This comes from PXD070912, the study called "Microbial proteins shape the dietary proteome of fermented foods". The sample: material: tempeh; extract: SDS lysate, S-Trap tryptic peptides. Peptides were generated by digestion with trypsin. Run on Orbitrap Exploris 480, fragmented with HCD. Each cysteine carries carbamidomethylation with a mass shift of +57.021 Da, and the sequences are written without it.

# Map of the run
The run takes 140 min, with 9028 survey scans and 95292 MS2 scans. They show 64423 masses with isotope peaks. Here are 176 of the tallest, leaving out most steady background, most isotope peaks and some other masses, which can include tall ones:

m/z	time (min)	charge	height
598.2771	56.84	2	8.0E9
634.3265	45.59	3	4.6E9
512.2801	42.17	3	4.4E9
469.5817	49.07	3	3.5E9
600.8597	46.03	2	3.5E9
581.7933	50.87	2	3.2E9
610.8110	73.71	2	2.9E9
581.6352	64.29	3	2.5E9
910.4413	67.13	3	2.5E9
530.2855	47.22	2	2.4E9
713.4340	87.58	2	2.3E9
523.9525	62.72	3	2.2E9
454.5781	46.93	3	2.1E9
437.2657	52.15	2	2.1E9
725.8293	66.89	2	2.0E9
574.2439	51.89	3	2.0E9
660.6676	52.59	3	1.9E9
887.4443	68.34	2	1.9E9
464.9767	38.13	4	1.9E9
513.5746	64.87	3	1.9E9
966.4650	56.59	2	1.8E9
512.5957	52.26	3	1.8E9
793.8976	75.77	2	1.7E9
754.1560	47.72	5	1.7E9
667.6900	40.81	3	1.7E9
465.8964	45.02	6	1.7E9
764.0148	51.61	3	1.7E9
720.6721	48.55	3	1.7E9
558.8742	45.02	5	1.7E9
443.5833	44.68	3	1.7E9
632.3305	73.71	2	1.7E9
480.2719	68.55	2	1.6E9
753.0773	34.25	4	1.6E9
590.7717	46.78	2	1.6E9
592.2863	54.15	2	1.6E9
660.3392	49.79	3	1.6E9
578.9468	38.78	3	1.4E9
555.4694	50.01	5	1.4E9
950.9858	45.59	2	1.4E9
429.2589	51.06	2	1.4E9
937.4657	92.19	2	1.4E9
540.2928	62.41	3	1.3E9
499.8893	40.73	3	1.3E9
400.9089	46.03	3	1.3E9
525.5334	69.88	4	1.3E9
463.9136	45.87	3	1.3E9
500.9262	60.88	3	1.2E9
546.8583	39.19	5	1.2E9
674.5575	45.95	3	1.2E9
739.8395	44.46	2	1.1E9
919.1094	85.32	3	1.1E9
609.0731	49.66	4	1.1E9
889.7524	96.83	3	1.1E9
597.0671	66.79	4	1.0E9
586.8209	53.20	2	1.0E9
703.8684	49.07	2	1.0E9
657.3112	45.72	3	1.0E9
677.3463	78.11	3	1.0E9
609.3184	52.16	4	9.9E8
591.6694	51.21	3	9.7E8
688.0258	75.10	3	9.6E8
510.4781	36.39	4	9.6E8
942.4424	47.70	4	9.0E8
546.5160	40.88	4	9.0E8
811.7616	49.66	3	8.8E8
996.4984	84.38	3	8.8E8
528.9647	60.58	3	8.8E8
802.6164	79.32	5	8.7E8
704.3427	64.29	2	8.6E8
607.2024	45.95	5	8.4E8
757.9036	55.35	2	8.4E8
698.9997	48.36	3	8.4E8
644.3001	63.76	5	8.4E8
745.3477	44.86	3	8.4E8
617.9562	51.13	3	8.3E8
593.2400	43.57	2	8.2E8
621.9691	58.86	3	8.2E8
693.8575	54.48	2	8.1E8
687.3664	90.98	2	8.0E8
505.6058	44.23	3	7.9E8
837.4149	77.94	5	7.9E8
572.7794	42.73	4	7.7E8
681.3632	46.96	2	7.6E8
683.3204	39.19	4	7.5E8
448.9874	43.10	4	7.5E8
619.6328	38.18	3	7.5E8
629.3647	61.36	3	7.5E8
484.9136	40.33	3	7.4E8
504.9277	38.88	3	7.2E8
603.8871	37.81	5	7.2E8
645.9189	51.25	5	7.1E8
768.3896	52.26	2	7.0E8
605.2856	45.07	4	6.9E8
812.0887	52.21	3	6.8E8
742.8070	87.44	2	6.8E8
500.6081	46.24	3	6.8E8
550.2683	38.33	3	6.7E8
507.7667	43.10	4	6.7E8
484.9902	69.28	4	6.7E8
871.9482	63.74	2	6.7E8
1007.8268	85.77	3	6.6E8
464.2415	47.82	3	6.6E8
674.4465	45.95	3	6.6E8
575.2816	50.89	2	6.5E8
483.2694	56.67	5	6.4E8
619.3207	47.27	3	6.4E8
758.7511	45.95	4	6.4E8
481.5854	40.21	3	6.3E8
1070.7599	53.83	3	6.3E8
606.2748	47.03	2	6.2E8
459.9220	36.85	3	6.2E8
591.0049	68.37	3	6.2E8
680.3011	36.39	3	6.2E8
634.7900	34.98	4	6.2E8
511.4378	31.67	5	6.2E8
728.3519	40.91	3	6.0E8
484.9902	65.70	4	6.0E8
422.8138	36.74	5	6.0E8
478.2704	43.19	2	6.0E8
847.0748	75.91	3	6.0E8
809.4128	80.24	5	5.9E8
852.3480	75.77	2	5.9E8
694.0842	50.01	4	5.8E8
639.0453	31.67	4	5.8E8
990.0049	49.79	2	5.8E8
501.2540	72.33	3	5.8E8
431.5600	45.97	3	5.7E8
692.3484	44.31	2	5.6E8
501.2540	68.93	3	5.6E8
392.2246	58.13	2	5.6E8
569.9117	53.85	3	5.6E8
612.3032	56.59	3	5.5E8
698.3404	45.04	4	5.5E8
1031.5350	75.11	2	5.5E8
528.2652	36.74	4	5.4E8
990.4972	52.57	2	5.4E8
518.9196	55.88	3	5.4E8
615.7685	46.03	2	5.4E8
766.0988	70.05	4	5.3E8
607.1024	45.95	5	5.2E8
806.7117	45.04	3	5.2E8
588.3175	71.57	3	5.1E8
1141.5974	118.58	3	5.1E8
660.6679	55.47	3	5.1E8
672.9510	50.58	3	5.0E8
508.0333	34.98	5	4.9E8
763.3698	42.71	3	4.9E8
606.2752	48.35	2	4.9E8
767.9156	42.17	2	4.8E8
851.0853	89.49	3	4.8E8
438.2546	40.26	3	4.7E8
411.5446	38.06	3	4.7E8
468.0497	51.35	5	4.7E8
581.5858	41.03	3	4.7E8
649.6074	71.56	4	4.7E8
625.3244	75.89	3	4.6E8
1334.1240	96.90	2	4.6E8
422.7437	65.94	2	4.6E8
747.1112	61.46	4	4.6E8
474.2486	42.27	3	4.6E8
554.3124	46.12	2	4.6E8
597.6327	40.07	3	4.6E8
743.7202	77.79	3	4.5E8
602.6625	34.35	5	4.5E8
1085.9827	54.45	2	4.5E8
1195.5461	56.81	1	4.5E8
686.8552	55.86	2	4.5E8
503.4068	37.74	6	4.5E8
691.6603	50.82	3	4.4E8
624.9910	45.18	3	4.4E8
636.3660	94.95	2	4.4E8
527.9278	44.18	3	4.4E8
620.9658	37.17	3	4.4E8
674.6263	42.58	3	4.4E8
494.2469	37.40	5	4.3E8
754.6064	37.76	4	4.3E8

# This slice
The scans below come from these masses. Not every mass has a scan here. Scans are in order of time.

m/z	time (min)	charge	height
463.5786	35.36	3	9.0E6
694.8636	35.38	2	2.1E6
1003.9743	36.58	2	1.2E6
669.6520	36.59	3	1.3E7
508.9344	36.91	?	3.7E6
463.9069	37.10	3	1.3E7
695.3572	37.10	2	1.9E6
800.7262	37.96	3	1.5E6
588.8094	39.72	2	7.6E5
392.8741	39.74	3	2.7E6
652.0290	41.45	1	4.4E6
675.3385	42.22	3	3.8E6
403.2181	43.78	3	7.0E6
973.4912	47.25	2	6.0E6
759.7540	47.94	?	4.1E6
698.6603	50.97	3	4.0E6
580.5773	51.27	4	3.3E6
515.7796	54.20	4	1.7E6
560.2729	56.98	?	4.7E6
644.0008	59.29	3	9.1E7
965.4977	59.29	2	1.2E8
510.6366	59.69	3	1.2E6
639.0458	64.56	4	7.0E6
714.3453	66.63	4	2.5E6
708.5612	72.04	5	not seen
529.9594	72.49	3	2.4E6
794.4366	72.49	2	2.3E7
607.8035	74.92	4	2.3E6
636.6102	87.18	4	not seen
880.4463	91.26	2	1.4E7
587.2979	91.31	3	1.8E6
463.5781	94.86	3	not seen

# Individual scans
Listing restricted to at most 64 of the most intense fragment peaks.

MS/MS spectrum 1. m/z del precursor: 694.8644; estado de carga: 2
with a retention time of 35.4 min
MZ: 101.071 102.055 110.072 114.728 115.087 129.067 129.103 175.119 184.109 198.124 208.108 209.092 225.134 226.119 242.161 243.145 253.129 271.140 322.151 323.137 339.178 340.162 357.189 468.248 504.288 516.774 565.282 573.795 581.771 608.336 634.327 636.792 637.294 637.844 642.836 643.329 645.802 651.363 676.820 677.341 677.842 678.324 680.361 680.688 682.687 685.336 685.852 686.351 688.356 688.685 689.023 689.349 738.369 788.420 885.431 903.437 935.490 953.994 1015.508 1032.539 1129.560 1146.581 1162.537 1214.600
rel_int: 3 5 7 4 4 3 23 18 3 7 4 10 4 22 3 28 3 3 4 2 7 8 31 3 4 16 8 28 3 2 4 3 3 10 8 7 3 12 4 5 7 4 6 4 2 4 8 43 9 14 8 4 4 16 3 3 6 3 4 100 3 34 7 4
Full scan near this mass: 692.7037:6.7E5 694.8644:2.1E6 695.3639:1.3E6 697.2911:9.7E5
Proposed peptide: NKNPFHFNSKR - 99%
Labelled peaks:
- 175.119: y1
- 504.288: y4
- 651.363: y5
- 788.420: y6
- 935.490: y7
- 468.248: y7^2
- 1032.539: y8
- 516.774: y8^2
- 1146.581: y9
- 573.795: y9^2
- 637.844: y10^2
- 243.145: b2
- 357.189: b3
- 738.369: b6
- 885.431: b7
- 1214.600: b10
- 634.327: y5-17
- 1015.508: y8-17
- 1129.560: y9-17
- 565.282: y9-17^2
- 225.134: b2-18
- 226.119: b2-17
- 339.178: b3-18
- 340.162: b3-17
- 685.852: precursor-18^2
- 686.351: precursor-17^2
- 110.072: H immonium

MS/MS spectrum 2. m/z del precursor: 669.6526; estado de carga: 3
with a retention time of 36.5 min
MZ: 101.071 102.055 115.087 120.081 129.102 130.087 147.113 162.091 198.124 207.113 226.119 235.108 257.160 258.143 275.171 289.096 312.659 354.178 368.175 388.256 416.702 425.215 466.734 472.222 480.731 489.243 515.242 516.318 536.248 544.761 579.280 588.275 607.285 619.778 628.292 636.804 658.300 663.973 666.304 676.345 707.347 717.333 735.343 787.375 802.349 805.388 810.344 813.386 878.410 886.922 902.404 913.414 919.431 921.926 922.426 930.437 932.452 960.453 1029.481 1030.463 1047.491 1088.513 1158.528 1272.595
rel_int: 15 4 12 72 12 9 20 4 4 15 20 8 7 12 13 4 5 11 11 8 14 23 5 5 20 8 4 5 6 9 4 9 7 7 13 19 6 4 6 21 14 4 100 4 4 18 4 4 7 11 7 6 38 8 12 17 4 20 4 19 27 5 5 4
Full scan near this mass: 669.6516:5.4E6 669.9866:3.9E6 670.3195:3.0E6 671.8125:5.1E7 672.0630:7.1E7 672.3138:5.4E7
Proposed peptide: FSSREQPQQNECQIQK - 99%
Labelled peaks:
- 147.113: y1
- 275.171: y2
- 388.256: y3
- 516.318: y4
- 676.345: y5
- 805.388: y6
- 919.431: y7
- 1047.491: y8
- 588.275: y9^2
- 1272.595: y10
- 636.804: y10^2
- 886.922: y14^2
- 930.437: y15^2
- 235.108: b2
- 607.285: b5
- 735.343: b6
- 368.175: b6^2
- 416.702: b7^2
- 960.453: b8
- 480.731: b8^2
- 1088.513: b9
- 544.761: b9^2
- 666.304: b11^2
- 810.344: b13^2
- 129.102: y1-18
- 130.087: y1-17
- 257.160: y2-18
- 258.143: y2-17
- 787.375: y6-18
- 902.404: y7-17
- 1029.481: y8-18
- 1030.463: y8-17
- 515.242: y8-18^2
- 1158.528: y9-17
- 628.292: y10-17^2
- 878.410: y14-17^2
- 717.333: b6-18
- 472.222: b8-17^2
- 536.248: b9-17^2
- 207.113: a2
- 707.347: a6
- 663.973: precursor-17^3
- 198.124: int. QP-28
- 226.119: int. QP
- 289.096: int. CQ
- 354.178: int. QPQ
- 101.071: Q immonium
- 102.055: E immonium
- 120.081: F immonium

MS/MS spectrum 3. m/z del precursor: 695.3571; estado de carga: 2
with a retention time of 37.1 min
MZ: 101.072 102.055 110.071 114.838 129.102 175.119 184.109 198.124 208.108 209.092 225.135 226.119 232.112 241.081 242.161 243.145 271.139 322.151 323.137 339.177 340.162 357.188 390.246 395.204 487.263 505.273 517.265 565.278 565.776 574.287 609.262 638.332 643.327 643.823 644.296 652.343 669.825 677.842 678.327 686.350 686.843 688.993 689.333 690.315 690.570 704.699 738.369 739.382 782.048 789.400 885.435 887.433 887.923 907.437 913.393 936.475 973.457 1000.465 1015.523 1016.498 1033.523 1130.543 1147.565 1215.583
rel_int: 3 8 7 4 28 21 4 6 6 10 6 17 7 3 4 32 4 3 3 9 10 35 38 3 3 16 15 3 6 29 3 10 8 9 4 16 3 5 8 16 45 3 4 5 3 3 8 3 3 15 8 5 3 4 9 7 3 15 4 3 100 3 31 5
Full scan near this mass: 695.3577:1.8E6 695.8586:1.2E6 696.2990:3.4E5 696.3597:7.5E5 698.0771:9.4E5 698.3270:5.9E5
Against scan 1, this peptide measures about 0.99 Da heavier. Shared peaks include scan 1's b2, b3, b6, b7 and y1. Moved by the same mass: that scan's b10 to 1215.583, y4 to 505.273, y5 to 652.343, y6 to 789.400, y7 to 936.475.
Proposed peptide: NKNPFHFN[Deamidated]SKR - 99%
Labelled peaks:
- 175.119: y1
- 390.246: y3
- 505.273: y4
- 652.343: y5
- 789.400: y6
- 395.204: y6^2
- 936.475: y7
- 1033.523: y8
- 517.265: y8^2
- 1147.565: y9
- 574.287: y9^2
- 638.332: y10^2
- 243.145: b2
- 357.188: b3
- 738.369: b6
- 885.435: b7
- 1000.465: b8
- 1215.583: b10
- 487.263: y4-18
- 1016.498: y8-17
- 1130.543: y9-17
- 565.278: y9-18^2
- 565.776: y9-17^2
- 225.135: b2-18
- 226.119: b2-17
- 339.177: b3-18
- 340.162: b3-17
- 686.350: precursor-18^2
- 686.843: precursor-17^2
- 110.071: H immonium

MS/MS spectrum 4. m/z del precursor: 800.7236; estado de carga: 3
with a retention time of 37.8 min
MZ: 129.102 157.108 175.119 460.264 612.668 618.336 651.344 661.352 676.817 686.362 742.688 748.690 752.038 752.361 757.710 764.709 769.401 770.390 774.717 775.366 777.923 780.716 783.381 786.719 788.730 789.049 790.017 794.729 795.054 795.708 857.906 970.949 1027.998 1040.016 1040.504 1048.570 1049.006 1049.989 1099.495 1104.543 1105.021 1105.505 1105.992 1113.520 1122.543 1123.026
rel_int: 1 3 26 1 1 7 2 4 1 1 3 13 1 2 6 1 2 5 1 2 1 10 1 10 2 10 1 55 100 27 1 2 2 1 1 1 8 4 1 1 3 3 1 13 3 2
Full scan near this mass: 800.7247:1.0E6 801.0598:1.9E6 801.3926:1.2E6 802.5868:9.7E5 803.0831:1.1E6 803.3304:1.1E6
Proposed peptide: ECEEGQIPRPRPQHPERER - 60%
Labelled peaks:
- 175.119: y1
- 460.264: y3
- 686.362: y5
- 651.344: y10^2
- 777.923: y12^2
- 661.352: y16^3
- 757.710: y18^3
- 1099.495: b9
- 676.817: b11^2
- 857.906: b14^2
- 970.949: b16^2
- 1049.006: b17^2
- 1113.520: b18^2
- 157.108: y1-18
- 769.401: y12-17^2
- 1040.016: b17-18^2
- 1040.504: b17-17^2
- 1104.543: b18-18^2
- 1105.021: b18-17^2
- 794.729: precursor-18^3
- 795.054: precursor-17^3

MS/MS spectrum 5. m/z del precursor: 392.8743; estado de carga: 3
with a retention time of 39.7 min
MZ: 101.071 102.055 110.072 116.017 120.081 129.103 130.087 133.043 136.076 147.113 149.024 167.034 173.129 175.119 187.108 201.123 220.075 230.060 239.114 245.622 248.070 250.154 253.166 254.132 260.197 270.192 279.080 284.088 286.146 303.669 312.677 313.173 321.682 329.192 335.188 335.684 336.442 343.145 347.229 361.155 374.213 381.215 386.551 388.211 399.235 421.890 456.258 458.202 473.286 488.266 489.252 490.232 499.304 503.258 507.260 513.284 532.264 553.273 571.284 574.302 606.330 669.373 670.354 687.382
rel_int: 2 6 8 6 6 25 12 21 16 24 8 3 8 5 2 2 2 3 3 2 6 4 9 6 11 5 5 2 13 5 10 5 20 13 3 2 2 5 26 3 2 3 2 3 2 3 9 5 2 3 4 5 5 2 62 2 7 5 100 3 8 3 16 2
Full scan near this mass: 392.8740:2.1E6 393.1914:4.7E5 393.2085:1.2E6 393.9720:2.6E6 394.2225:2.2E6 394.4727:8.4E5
Proposed peptide: LREGDVCSLK - 99%
Labelled peaks:
- 147.113: y1
- 260.197: y2
- 347.229: y3
- 507.260: y4
- 254.132: y4^2
- 606.330: y5
- 303.669: y5^2
- 532.264: y9^2
- 270.192: b2
- 399.235: b3
- 456.258: b4
- 571.284: b5
- 286.146: b5^2
- 670.354: b6
- 335.684: b6^2
- 129.103: y1-18
- 130.087: y1-17
- 489.252: y4-18
- 490.232: y4-17
- 245.622: y4-17^2
- 253.166: b2-17
- 553.273: b5-18
- 173.129: int. SL-28
- 201.123: int. SL
- 220.075: int. CS-28
- 230.060: int. CS-18
- 248.070: int. CS
- 343.145: int. CSL-18
- 361.155: int. CSL
- 458.202: int. REGD
- 102.055: E immonium
- 133.043: C(cam) immonium

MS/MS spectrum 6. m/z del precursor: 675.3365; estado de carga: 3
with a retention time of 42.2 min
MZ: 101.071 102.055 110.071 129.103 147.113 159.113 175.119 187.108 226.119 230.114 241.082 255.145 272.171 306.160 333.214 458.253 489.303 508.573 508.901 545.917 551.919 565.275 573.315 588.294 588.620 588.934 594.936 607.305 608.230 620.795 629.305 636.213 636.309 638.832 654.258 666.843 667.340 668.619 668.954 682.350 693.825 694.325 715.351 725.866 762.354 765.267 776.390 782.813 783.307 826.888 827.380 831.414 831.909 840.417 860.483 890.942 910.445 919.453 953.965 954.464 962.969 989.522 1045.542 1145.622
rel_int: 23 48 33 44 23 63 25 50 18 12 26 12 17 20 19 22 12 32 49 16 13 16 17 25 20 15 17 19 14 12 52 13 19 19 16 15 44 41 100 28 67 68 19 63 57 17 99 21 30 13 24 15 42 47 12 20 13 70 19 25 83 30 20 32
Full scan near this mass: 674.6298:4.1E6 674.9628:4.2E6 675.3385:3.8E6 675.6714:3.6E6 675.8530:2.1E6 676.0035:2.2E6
Proposed peptide: VSGTQTSSMGVEQDKGVSVK - 99%
Labelled peaks:
- 147.113: y1
- 333.214: y3
- 489.303: y5
- 860.483: y8
- 989.522: y9
- 1145.622: y11
- 573.315: y11^2
- 638.832: y12^2
- 682.350: y13^2
- 725.866: y14^2
- 776.390: y15^2
- 840.417: y16^2
- 890.942: y17^2
- 919.453: y18^2
- 962.969: y19^2
- 187.108: b2
- 129.103: y1-18
- 831.414: y16-18^2
- 831.909: y16-17^2
- 910.445: y18-18^2
- 953.965: y19-18^2
- 954.464: y19-17^2
- 226.119: b3-18
- 159.113: a2
- 230.114: int. TQ
- 101.071: Q immonium
- 102.055: E immonium

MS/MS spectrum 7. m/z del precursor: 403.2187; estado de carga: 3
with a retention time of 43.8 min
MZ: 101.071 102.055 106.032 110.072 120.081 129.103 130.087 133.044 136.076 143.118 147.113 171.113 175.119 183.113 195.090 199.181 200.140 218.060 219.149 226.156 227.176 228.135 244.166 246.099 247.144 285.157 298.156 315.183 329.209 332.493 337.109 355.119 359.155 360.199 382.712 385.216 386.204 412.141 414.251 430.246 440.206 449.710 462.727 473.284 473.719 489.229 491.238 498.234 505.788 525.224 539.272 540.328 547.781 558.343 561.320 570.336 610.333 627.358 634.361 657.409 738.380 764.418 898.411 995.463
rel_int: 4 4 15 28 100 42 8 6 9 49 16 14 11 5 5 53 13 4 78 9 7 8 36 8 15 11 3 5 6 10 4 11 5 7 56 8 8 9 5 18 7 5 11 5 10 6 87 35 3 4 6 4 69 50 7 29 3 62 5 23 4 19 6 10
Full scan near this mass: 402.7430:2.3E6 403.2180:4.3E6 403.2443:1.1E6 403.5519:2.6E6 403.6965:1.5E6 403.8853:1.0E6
Proposed peptide: LLGCHGPLANR - 99%
Labelled peaks:
- 175.119: y1
- 360.199: y3
- 473.284: y4
- 570.336: y5
- 627.358: y6
- 764.418: y7
- 382.712: y7^2
- 462.727: y8^2
- 491.238: y9^2
- 547.781: y10^2
- 227.176: b2
- 610.333: y6-17
- 539.272: y10-17^2
- 199.181: a2
- 355.119: int. GCH
- 412.141: int. GCHG
- 110.072: H immonium
- 133.044: C(cam) immonium

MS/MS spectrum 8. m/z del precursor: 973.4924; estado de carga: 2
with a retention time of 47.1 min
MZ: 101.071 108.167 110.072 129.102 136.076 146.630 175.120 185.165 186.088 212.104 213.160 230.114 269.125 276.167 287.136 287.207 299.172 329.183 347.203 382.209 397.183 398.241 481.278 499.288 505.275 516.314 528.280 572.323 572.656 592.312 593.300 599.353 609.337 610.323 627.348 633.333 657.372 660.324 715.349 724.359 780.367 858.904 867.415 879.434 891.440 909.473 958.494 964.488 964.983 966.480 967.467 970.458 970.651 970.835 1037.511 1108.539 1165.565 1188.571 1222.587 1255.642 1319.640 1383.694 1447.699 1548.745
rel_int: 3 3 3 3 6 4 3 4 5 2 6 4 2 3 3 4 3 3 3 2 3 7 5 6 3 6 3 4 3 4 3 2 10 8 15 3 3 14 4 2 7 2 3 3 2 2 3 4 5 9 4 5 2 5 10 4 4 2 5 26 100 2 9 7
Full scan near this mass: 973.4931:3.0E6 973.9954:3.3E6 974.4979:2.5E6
Proposed peptide: VLGQTQPGGAASVM[Oxidation]QSAATR - 99%
Labelled peaks:
- 175.120: y1
- 276.167: y2
- 347.203: y3
- 505.275: y5
- 633.333: y6
- 780.367: y7
- 879.434: y8
- 1037.511: y10
- 1108.539: y11
- 1165.565: y12
- 1222.587: y13
- 1319.640: y14
- 660.324: y14^2
- 1447.699: y15
- 724.359: y15^2
- 1548.745: y16
- 867.415: y18^2
- 213.160: b2
- 398.241: b4
- 499.288: b5
- 627.348: b6
- 909.473: b10
- 1255.642: y14-64
- 1383.694: y15-64
- 715.349: y15-18^2
- 858.904: y18-17^2
- 481.278: b5-18
- 609.337: b6-18
- 610.323: b6-17
- 185.165: a2
- 599.353: a6
- 964.488: precursor-18^2
- 964.983: precursor-17^2
- 186.088: int. GQ
- 212.104: int. PGG
- 230.114: int. QT
- 269.125: int. GQT-18
- 287.136: int. GQT
- 299.172: int. LGQ
- 329.183: int. AASV
- 101.071: Q immonium

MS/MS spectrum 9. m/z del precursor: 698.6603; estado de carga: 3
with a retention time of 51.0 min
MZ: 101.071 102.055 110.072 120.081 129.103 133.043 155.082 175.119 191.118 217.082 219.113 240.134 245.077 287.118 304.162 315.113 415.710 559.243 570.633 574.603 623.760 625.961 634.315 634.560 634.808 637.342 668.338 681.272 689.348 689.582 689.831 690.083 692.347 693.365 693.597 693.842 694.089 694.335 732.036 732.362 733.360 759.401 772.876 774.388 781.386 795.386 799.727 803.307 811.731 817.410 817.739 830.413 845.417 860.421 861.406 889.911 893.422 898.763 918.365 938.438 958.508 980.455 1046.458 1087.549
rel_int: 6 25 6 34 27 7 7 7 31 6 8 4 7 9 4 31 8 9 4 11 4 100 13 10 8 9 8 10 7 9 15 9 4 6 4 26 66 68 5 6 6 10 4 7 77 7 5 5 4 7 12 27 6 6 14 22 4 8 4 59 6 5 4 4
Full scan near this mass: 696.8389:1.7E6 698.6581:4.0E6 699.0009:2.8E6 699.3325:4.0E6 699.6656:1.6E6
Proposed peptide: AFPGCPETFEKPQQQSSR - 99%
Labelled peaks:
- 175.119: y1
- 733.360: y6
- 830.413: y7
- 415.710: y7^2
- 958.508: y8
- 1087.549: y9
- 668.338: y11^2
- 781.386: y13^2
- 861.406: y14^2
- 889.911: y15^2
- 938.438: y16^2
- 625.961: y16^3
- 219.113: b2
- 772.876: y13-17^2
- 191.118: a2
- 315.113: int. PGC
- 732.362: int. PETFEK
- 101.071: Q immonium
- 102.055: E immonium
- 120.081: F immonium
- 133.043: C(cam) immonium

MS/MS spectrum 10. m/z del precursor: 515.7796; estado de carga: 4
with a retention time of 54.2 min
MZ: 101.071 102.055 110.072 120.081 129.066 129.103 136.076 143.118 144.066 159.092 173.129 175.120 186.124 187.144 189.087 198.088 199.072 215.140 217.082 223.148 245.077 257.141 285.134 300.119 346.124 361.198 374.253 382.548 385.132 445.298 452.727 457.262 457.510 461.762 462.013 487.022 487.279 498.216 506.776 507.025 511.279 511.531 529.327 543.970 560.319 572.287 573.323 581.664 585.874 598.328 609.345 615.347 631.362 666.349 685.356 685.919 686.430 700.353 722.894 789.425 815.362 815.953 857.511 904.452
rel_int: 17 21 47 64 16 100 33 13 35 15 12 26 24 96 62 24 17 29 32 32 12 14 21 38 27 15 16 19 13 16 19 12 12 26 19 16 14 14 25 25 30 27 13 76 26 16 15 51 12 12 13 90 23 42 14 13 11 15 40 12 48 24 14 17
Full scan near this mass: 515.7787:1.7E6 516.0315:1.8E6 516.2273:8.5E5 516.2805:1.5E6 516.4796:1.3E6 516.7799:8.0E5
Proposed peptide: DTTLGKLGELKDSAADAAKR - 99%
Labelled peaks:
- 175.120: y1
- 374.253: y3
- 223.148: y4^2
- 560.319: y5
- 789.425: y8
- 904.452: y9
- 452.727: y9^2
- 573.323: y11^2
- 382.548: y11^3
- 666.349: y13^2
- 722.894: y14^2
- 543.970: y16^3
- 581.664: y17^3
- 615.347: y18^3
- 461.762: y18^4
- 487.022: y19^4
- 217.082: b2
- 199.072: b2-18
- 300.119: b3-18
- 598.328: b6-18
- 189.087: a2
- 511.279: precursor-18^4
- 511.531: precursor-17^4
- 186.124: int. GK
- 187.144: int. TL-28
- 215.140: int. TL
- 102.055: E immonium
- 462.013: y18^4 M+1

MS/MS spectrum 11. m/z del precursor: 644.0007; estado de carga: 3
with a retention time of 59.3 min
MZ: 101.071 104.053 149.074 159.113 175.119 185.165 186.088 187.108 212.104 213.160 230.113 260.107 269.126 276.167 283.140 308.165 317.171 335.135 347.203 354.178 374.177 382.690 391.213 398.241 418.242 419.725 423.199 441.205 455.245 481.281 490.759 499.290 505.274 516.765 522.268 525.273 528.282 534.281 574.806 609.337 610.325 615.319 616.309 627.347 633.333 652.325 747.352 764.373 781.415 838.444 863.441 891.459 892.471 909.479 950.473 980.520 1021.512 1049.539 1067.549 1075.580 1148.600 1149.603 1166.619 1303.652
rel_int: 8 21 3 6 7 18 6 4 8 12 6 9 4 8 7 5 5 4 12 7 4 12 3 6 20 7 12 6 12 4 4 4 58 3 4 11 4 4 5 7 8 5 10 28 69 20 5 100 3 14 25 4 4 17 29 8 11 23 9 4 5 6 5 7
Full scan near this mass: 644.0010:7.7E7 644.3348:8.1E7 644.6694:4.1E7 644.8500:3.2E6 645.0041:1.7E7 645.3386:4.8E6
Against scan 8, the neutral mass is about 15.99 Da lighter. Recurring here: scan 8's b5, b6, b10, y1, y2, y3, y5 and y6. Moved by the same mass, divided by the ion's charge: that scan's y7 to 764.373, y8 to 863.441, y10 to 1021.512, y14 to 1303.652, y14^2 to 652.325.
Proposed peptide: VLGQTQPGGAASVMQSAATR - 99%
Labelled peaks:
- 175.119: y1
- 276.167: y2
- 347.203: y3
- 418.242: y4
- 505.274: y5
- 633.333: y6
- 317.171: y6^2
- 764.373: y7
- 382.690: y7^2
- 863.441: y8
- 950.473: y9
- 1021.512: y10
- 1303.652: y14
- 652.325: y14^2
- 213.160: b2
- 398.241: b4
- 499.290: b5
- 627.347: b6
- 781.415: b8
- 838.444: b9
- 909.479: b10
- 980.520: b11
- 1067.549: b12
- 1166.619: b13
- 615.319: y6-18
- 616.309: y6-17
- 308.165: y6-18^2
- 747.352: y7-17
- 374.177: y7-17^2
- 481.281: b5-18
- 609.337: b6-18
- 610.325: b6-17
- 1049.539: b12-18
- 1148.600: b13-18
- 185.165: a2
- 159.113: int. SV-28
- 186.088: int. GQ
- 187.108: int. SV
- 212.104: int. PGG
- 230.113: int. QT
- 260.107: int. MQ
- 283.140: int. QPG
- 354.178: int. PGGAA
- 101.071: Q immonium
- 104.053: M immonium
- 1149.603: b13-18 M+1

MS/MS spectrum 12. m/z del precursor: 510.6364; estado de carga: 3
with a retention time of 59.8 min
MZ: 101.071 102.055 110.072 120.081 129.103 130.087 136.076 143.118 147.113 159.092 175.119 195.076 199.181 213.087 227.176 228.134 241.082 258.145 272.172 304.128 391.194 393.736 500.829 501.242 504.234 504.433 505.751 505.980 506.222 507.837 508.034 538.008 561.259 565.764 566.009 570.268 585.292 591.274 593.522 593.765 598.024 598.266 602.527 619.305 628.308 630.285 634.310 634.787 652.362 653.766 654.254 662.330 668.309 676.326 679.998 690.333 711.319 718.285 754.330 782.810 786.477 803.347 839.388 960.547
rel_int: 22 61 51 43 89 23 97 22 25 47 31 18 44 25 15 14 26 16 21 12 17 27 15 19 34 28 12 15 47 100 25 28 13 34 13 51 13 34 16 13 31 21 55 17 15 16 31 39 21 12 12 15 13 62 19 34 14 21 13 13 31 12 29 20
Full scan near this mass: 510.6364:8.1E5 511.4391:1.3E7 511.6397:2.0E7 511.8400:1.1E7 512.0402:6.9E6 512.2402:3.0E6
Proposed peptide: LIETLSSPSVLSKR - 90%
Labelled peaks:
- 175.119: y1
- 786.477: y7
- 960.547: y9
- 652.362: y12^2
- 227.176: b2
- 199.181: a2
- 102.055: E immonium
Likely also present: HHGTTGVYGIDTDR (3+), giving y3 391.194, y4 506.222, y5 619.305, y6 676.326, b7 690.333, y7 839.388

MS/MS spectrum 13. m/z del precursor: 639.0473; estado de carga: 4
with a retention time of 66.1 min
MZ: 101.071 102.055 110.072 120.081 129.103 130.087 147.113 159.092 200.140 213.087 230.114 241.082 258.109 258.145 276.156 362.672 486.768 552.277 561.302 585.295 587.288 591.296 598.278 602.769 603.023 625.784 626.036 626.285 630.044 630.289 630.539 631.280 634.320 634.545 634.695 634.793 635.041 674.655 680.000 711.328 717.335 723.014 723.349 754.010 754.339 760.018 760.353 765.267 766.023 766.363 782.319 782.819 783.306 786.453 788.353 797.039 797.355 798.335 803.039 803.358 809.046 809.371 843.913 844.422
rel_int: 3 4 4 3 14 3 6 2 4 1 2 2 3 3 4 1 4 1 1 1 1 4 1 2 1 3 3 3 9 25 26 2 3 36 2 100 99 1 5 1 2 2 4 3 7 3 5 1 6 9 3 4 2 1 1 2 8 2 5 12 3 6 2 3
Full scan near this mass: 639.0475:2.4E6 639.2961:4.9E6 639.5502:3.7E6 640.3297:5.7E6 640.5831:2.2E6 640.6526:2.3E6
Proposed peptide: none found

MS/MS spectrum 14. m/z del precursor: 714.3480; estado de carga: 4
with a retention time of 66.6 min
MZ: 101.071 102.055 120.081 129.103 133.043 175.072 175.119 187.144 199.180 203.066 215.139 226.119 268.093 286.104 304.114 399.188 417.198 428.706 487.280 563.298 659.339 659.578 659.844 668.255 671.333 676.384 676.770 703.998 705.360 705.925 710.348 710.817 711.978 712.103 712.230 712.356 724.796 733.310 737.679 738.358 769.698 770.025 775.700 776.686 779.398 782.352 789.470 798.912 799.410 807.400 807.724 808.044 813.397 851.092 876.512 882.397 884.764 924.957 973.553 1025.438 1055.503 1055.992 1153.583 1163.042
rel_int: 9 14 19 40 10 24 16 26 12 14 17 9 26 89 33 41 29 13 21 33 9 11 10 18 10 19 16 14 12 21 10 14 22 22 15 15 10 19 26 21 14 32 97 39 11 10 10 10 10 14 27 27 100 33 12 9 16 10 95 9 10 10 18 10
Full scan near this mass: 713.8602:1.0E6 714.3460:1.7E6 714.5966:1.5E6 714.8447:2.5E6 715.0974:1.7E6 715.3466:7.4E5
Proposed peptide: DSTLINTTCHDHDENKPSLIGSMLR - 90%
Labelled peaks:
- 175.119: y1
- 563.298: y5
- 676.384: y6
- 789.470: y7
- 876.512: y8
- 973.553: y9
- 487.280: y9^2
- 798.912: y14^2
- 924.957: y16^2
- 1055.503: y18^2
- 703.998: y18^3
- 737.679: y19^3
- 1163.042: y20^2
- 775.700: y20^3
- 813.397: y21^3
- 851.092: y22^3
- 884.764: y23^3
- 203.066: b2
- 304.114: b3
- 417.198: b4
- 286.104: b3-18
- 399.188: b4-18
- 175.072: a2
- 187.144: int. TL-28
- 215.139: int. TL
- 102.055: E immonium
- 133.043: C(cam) immonium
- 799.410: y14^2 M+1

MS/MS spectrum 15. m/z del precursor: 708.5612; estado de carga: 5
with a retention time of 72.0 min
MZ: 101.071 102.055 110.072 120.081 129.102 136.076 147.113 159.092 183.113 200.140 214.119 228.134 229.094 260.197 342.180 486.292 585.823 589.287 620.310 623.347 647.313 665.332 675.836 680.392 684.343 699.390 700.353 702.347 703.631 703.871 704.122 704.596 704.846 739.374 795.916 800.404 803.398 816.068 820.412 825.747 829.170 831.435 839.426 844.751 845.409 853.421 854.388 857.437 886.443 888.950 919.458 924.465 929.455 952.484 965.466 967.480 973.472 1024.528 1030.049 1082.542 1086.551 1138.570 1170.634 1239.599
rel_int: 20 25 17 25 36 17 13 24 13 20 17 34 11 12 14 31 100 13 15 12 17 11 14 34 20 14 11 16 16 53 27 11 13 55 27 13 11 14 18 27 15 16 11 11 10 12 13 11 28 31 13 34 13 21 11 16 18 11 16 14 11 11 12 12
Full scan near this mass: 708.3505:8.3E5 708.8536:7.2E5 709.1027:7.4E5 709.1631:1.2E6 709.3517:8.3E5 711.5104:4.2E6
Proposed peptide: LNNLNALEPDHRVESEGGLIQTWNSQHPELK - 90%
Labelled peaks:
- 147.113: y1
- 260.197: y2
- 486.292: y4
- 623.347: y5
- 952.484: y8
- 1138.570: y9
- 620.310: y10^2
- 684.343: y11^2
- 886.443: y23^3
- 929.455: y24^3
- 228.134: b2
- 342.180: b3
- 973.472: b18^2
- 1086.551: b20^2
- 129.102: y1-18
- 200.140: a2
- 101.071: Q immonium
- 102.055: E immonium
- 110.072: H immonium
- 159.092: W immonium

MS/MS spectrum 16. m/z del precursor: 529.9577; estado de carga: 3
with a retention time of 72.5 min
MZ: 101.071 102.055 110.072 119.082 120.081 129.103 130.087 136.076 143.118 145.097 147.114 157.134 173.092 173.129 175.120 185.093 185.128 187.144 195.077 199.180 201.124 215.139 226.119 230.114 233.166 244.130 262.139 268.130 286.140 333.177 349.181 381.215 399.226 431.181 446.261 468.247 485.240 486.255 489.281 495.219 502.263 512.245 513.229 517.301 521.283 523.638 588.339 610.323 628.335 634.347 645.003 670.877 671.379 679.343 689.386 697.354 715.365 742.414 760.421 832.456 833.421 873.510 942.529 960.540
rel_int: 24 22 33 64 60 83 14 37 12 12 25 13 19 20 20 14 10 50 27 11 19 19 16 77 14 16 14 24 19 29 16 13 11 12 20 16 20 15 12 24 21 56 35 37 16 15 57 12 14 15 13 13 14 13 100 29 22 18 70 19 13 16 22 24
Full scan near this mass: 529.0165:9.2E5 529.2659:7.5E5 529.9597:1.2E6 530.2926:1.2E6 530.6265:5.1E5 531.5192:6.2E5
Proposed peptide: TQPSTISLATAAIADK - 99%
Labelled peaks:
- 147.114: y1
- 262.139: y2
- 333.177: y3
- 446.261: y4
- 517.301: y5
- 588.339: y6
- 689.386: y7
- 760.421: y8
- 873.510: y9
- 960.540: y10
- 230.114: b2
- 628.335: b6
- 715.365: b7
- 129.103: y1-18
- 130.087: y1-17
- 244.130: y2-18
- 671.379: y7-18
- 742.414: y8-18
- 942.529: y10-18
- 670.877: y14-18^2
- 610.323: b6-18
- 697.354: b7-18
- 268.130: int. PST-18
- 286.140: int. PST
- 399.226: int. PSTI
- 486.255: int. PSTIS
- 101.071: Q immonium

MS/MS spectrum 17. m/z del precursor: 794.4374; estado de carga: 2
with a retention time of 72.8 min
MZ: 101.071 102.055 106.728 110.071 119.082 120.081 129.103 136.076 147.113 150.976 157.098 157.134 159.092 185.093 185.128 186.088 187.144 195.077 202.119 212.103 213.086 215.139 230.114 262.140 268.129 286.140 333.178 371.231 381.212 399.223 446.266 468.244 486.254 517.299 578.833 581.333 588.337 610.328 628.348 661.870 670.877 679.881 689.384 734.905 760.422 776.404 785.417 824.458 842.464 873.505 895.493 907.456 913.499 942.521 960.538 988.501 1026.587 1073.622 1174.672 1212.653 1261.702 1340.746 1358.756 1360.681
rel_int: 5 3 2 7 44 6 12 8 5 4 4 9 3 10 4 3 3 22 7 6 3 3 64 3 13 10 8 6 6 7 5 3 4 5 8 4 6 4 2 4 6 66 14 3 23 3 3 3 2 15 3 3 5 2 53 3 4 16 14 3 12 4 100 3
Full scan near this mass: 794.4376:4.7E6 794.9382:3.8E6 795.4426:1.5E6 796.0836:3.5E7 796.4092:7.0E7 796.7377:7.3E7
The same neutral mass as scan 16, in a different charge state and at about the same time. Recurring here: that scan's y3, y4, y5, y6, y7, y8, y9 and y10.
Proposed peptide: TQPSTISLATAAIADK - 99%
Labelled peaks:
- 147.113: y1
- 262.140: y2
- 333.178: y3
- 446.266: y4
- 517.299: y5
- 588.337: y6
- 689.384: y7
- 760.422: y8
- 873.505: y9
- 960.538: y10
- 1073.622: y11
- 1174.672: y12
- 1261.702: y13
- 1358.756: y14
- 679.881: y14^2
- 230.114: b2
- 129.103: y1-18
- 942.521: y10-18
- 578.833: y12-18^2
- 1340.746: y14-18
- 670.877: y14-18^2
- 734.905: y15-18^2
- 212.103: b2-18
- 213.086: b2-17
- 202.119: a2
- 157.098: int. PS-28
- 157.134: int. LA-28
- 185.093: int. PS
- 185.128: int. LA
- 187.144: int. TI-28
- 215.139: int. TI
- 268.129: int. PST-18
- 286.140: int. PST
- 399.223: int. PSTI
- 486.254: int. PSTIS
- 101.071: Q immonium

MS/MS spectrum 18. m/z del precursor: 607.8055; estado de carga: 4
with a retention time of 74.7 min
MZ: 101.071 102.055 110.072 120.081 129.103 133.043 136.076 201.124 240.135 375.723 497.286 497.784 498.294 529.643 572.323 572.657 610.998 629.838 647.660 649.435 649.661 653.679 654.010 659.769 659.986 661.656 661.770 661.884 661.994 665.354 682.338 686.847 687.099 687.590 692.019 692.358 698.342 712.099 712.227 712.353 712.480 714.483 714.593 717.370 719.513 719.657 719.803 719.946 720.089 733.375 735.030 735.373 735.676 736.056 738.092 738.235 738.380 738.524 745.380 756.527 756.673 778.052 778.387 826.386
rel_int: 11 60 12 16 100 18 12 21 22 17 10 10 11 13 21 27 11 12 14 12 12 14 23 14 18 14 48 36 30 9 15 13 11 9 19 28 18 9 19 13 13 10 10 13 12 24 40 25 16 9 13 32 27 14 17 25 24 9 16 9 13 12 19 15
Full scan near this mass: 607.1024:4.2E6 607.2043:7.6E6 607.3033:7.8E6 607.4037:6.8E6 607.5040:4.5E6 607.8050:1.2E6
Proposed peptide: TAMHNTGILCAVMLDTKGPEIR - 60%
Labelled peaks:
- 629.838: y11^2
- 665.354: y12^2
- 745.380: y13^2
- 826.386: b8
- 102.055: E immonium
- 110.072: H immonium
- 133.043: C(cam) immonium

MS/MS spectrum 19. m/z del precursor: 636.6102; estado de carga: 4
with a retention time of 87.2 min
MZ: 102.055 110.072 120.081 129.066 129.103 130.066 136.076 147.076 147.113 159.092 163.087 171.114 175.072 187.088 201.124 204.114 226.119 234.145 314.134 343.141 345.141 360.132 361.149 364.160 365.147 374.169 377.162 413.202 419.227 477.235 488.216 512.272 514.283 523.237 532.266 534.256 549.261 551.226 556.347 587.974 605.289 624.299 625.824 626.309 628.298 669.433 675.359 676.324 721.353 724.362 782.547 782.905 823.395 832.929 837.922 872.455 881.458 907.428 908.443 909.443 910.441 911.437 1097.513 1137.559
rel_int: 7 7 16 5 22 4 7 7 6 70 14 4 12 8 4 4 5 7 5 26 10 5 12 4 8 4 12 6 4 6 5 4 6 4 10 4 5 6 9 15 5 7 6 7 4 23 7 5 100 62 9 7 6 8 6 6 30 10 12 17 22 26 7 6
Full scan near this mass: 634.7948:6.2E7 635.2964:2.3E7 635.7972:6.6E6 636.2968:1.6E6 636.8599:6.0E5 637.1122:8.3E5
Proposed peptide: AKGVSLLLPTDVVIADKFAADANSK - 99%
Labelled peaks:
- 147.113: y1
- 234.145: y2
- 419.227: y4
- 534.256: y5
- 605.289: y6
- 676.324: y7
- 823.395: y8
- 1137.559: y11
- 625.824: y12^2
- 675.359: y13^2
- 832.929: y16^2
- 881.458: y17^2
- 587.974: y17^3
- 556.347: b6
- 669.433: b7
- 129.103: y1-18
- 872.455: y17-18^2
- 120.081: b3-18^2
- 314.134: int. PTD
- 413.202: int. PTDV
- 512.272: int. PTDVV

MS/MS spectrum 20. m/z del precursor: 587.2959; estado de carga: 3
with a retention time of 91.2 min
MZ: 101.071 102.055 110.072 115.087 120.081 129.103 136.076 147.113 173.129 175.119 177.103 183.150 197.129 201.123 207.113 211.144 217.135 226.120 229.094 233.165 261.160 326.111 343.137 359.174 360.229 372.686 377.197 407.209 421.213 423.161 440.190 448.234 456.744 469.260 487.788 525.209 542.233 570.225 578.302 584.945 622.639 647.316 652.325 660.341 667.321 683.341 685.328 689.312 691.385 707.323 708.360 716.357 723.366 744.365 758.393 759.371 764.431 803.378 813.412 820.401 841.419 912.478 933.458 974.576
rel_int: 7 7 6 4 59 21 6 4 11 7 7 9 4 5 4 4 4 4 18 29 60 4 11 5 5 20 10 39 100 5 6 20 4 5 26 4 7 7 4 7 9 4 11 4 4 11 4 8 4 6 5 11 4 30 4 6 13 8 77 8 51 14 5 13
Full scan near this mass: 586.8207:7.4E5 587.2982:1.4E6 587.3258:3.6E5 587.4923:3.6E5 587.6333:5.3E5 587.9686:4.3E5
Proposed peptide: NNPFSFLVPPQESQR - 99%
Labelled peaks:
- 175.119: y1
- 647.316: y5
- 744.365: y6
- 372.686: y6^2
- 841.419: y7
- 421.213: y7^2
- 229.094: b2
- 707.323: b6
- 820.401: b7
- 542.233: b5-18
- 689.312: b6-18
- 803.378: b7-17
- 359.174: int. NPF
- 360.229: int. FLV
- 691.385: int. PFSFLV
- 101.071: Q immonium
- 102.055: E immonium
- 120.081: F immonium

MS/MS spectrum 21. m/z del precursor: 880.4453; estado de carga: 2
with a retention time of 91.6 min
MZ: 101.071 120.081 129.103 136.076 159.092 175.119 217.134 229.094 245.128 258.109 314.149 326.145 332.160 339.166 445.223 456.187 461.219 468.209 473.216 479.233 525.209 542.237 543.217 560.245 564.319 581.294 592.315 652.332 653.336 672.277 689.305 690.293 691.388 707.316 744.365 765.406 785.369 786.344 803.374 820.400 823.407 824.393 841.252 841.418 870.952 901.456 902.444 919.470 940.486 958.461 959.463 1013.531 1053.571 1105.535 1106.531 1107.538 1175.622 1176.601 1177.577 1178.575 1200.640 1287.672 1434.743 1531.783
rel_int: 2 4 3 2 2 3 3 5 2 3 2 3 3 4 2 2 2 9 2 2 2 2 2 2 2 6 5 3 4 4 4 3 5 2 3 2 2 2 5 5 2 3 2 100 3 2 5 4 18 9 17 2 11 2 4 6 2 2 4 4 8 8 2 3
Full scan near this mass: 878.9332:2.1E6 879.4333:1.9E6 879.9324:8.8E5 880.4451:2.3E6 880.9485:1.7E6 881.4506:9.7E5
The same neutral mass as scan 20, at another charge and at about the same time. Recurring here: that scan's b2, b6, b7, y1, y6 and y7.
Proposed peptide: NNPFSFLVPPQESQR - 99%
Labelled peaks:
- 175.119: y1
- 744.365: y6
- 841.418: y7
- 940.486: y8
- 1053.571: y9
- 1200.640: y10
- 1287.672: y11
- 1434.743: y12
- 1531.783: y13
- 229.094: b2
- 326.145: b3
- 473.216: b4
- 560.245: b5
- 707.316: b6
- 820.400: b7
- 919.470: b8
- 824.393: y7-17
- 592.315: y10-17^2
- 456.187: b4-17
- 542.237: b5-18
- 543.217: b5-17
- 689.305: b6-18
- 690.293: b6-17
- 803.374: b7-17
- 901.456: b8-18
- 902.444: b8-17
- 445.223: a4
- 217.134: int. PF-28
- 245.128: int. PF
- 258.109: int. QE
- 314.149: int. PFS-18
- 332.160: int. PFS
- 479.233: int. PFSF
- 101.071: Q immonium
- 120.081: F immonium

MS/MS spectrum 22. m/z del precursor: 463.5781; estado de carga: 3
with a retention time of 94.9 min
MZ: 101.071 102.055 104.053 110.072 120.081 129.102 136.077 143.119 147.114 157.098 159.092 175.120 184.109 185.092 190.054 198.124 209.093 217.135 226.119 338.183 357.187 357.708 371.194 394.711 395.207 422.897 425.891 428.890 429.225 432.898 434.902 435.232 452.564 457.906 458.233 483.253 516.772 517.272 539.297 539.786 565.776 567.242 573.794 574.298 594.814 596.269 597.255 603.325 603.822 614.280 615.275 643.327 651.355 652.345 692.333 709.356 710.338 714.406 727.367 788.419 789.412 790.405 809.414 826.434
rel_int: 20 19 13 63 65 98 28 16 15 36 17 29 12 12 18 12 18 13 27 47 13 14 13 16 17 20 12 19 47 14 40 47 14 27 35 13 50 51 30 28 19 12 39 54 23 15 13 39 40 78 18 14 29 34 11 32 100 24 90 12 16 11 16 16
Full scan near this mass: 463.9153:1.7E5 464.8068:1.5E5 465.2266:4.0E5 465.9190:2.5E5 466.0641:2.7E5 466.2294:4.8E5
Same neutral mass as scan 1, in a different charge state, but 59 min later. Recurring here: that scan's b3, y1, y5, y6, y8^2 and y9^2.
Proposed peptide: NKNPFHFNSKR - 99%
Labelled peaks:
- 175.120: y1
- 651.355: y5
- 788.419: y6
- 394.711: y6^2
- 516.772: y8^2
- 573.794: y9^2
- 357.187: b3
- 226.119: b2-17
- 457.906: precursor-17^3
- 110.072: H immonium
- 120.081: F immonium
- 517.272: y8^2 M+1
- 574.298: y9^2 M+1

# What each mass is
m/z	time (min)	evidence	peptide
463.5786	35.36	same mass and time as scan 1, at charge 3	NKNPFHFNSKR
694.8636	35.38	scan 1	NKNPFHFNSKR
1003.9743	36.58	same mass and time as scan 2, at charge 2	FSSREQPQQNECQIQK
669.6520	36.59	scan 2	FSSREQPQQNECQIQK
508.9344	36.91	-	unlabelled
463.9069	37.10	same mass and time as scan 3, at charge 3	NKNPFHFN[Deamidated]SKR
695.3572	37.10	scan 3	NKNPFHFN[Deamidated]SKR
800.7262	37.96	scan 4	ECEEGQIPRPRPQHPERER (uncertain)
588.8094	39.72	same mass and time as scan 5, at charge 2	LREGDVCSLK
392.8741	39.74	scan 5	LREGDVCSLK
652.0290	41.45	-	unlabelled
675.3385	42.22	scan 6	VSGTQTSSMGVEQDKGVSVK
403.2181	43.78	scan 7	LLGCHGPLANR
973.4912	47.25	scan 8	VLGQTQPGGAASVM[Oxidation]QSAATR
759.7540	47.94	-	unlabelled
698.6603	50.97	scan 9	AFPGCPETFEKPQQQSSR
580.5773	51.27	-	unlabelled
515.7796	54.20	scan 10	DTTLGKLGELKDSAADAAKR
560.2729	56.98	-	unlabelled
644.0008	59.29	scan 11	VLGQTQPGGAASVMQSAATR
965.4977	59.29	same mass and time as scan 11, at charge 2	VLGQTQPGGAASVMQSAATR
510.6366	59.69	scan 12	LIETLSSPSVLSKR
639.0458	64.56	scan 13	unlabelled
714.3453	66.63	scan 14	DSTLINTTCHDHDENKPSLIGSMLR
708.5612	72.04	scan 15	LNNLNALEPDHRVESEGGLIQTWNSQHPELK
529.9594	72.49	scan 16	TQPSTISLATAAIADK
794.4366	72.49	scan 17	TQPSTISLATAAIADK
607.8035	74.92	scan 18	TAMHNTGILCAVMLDTKGPEIR (uncertain)
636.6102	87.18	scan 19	AKGVSLLLPTDVVIADKFAADANSK
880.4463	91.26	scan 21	NNPFSFLVPPQESQR
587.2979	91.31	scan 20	NNPFSFLVPPQESQR
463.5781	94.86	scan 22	NKNPFHFNSKR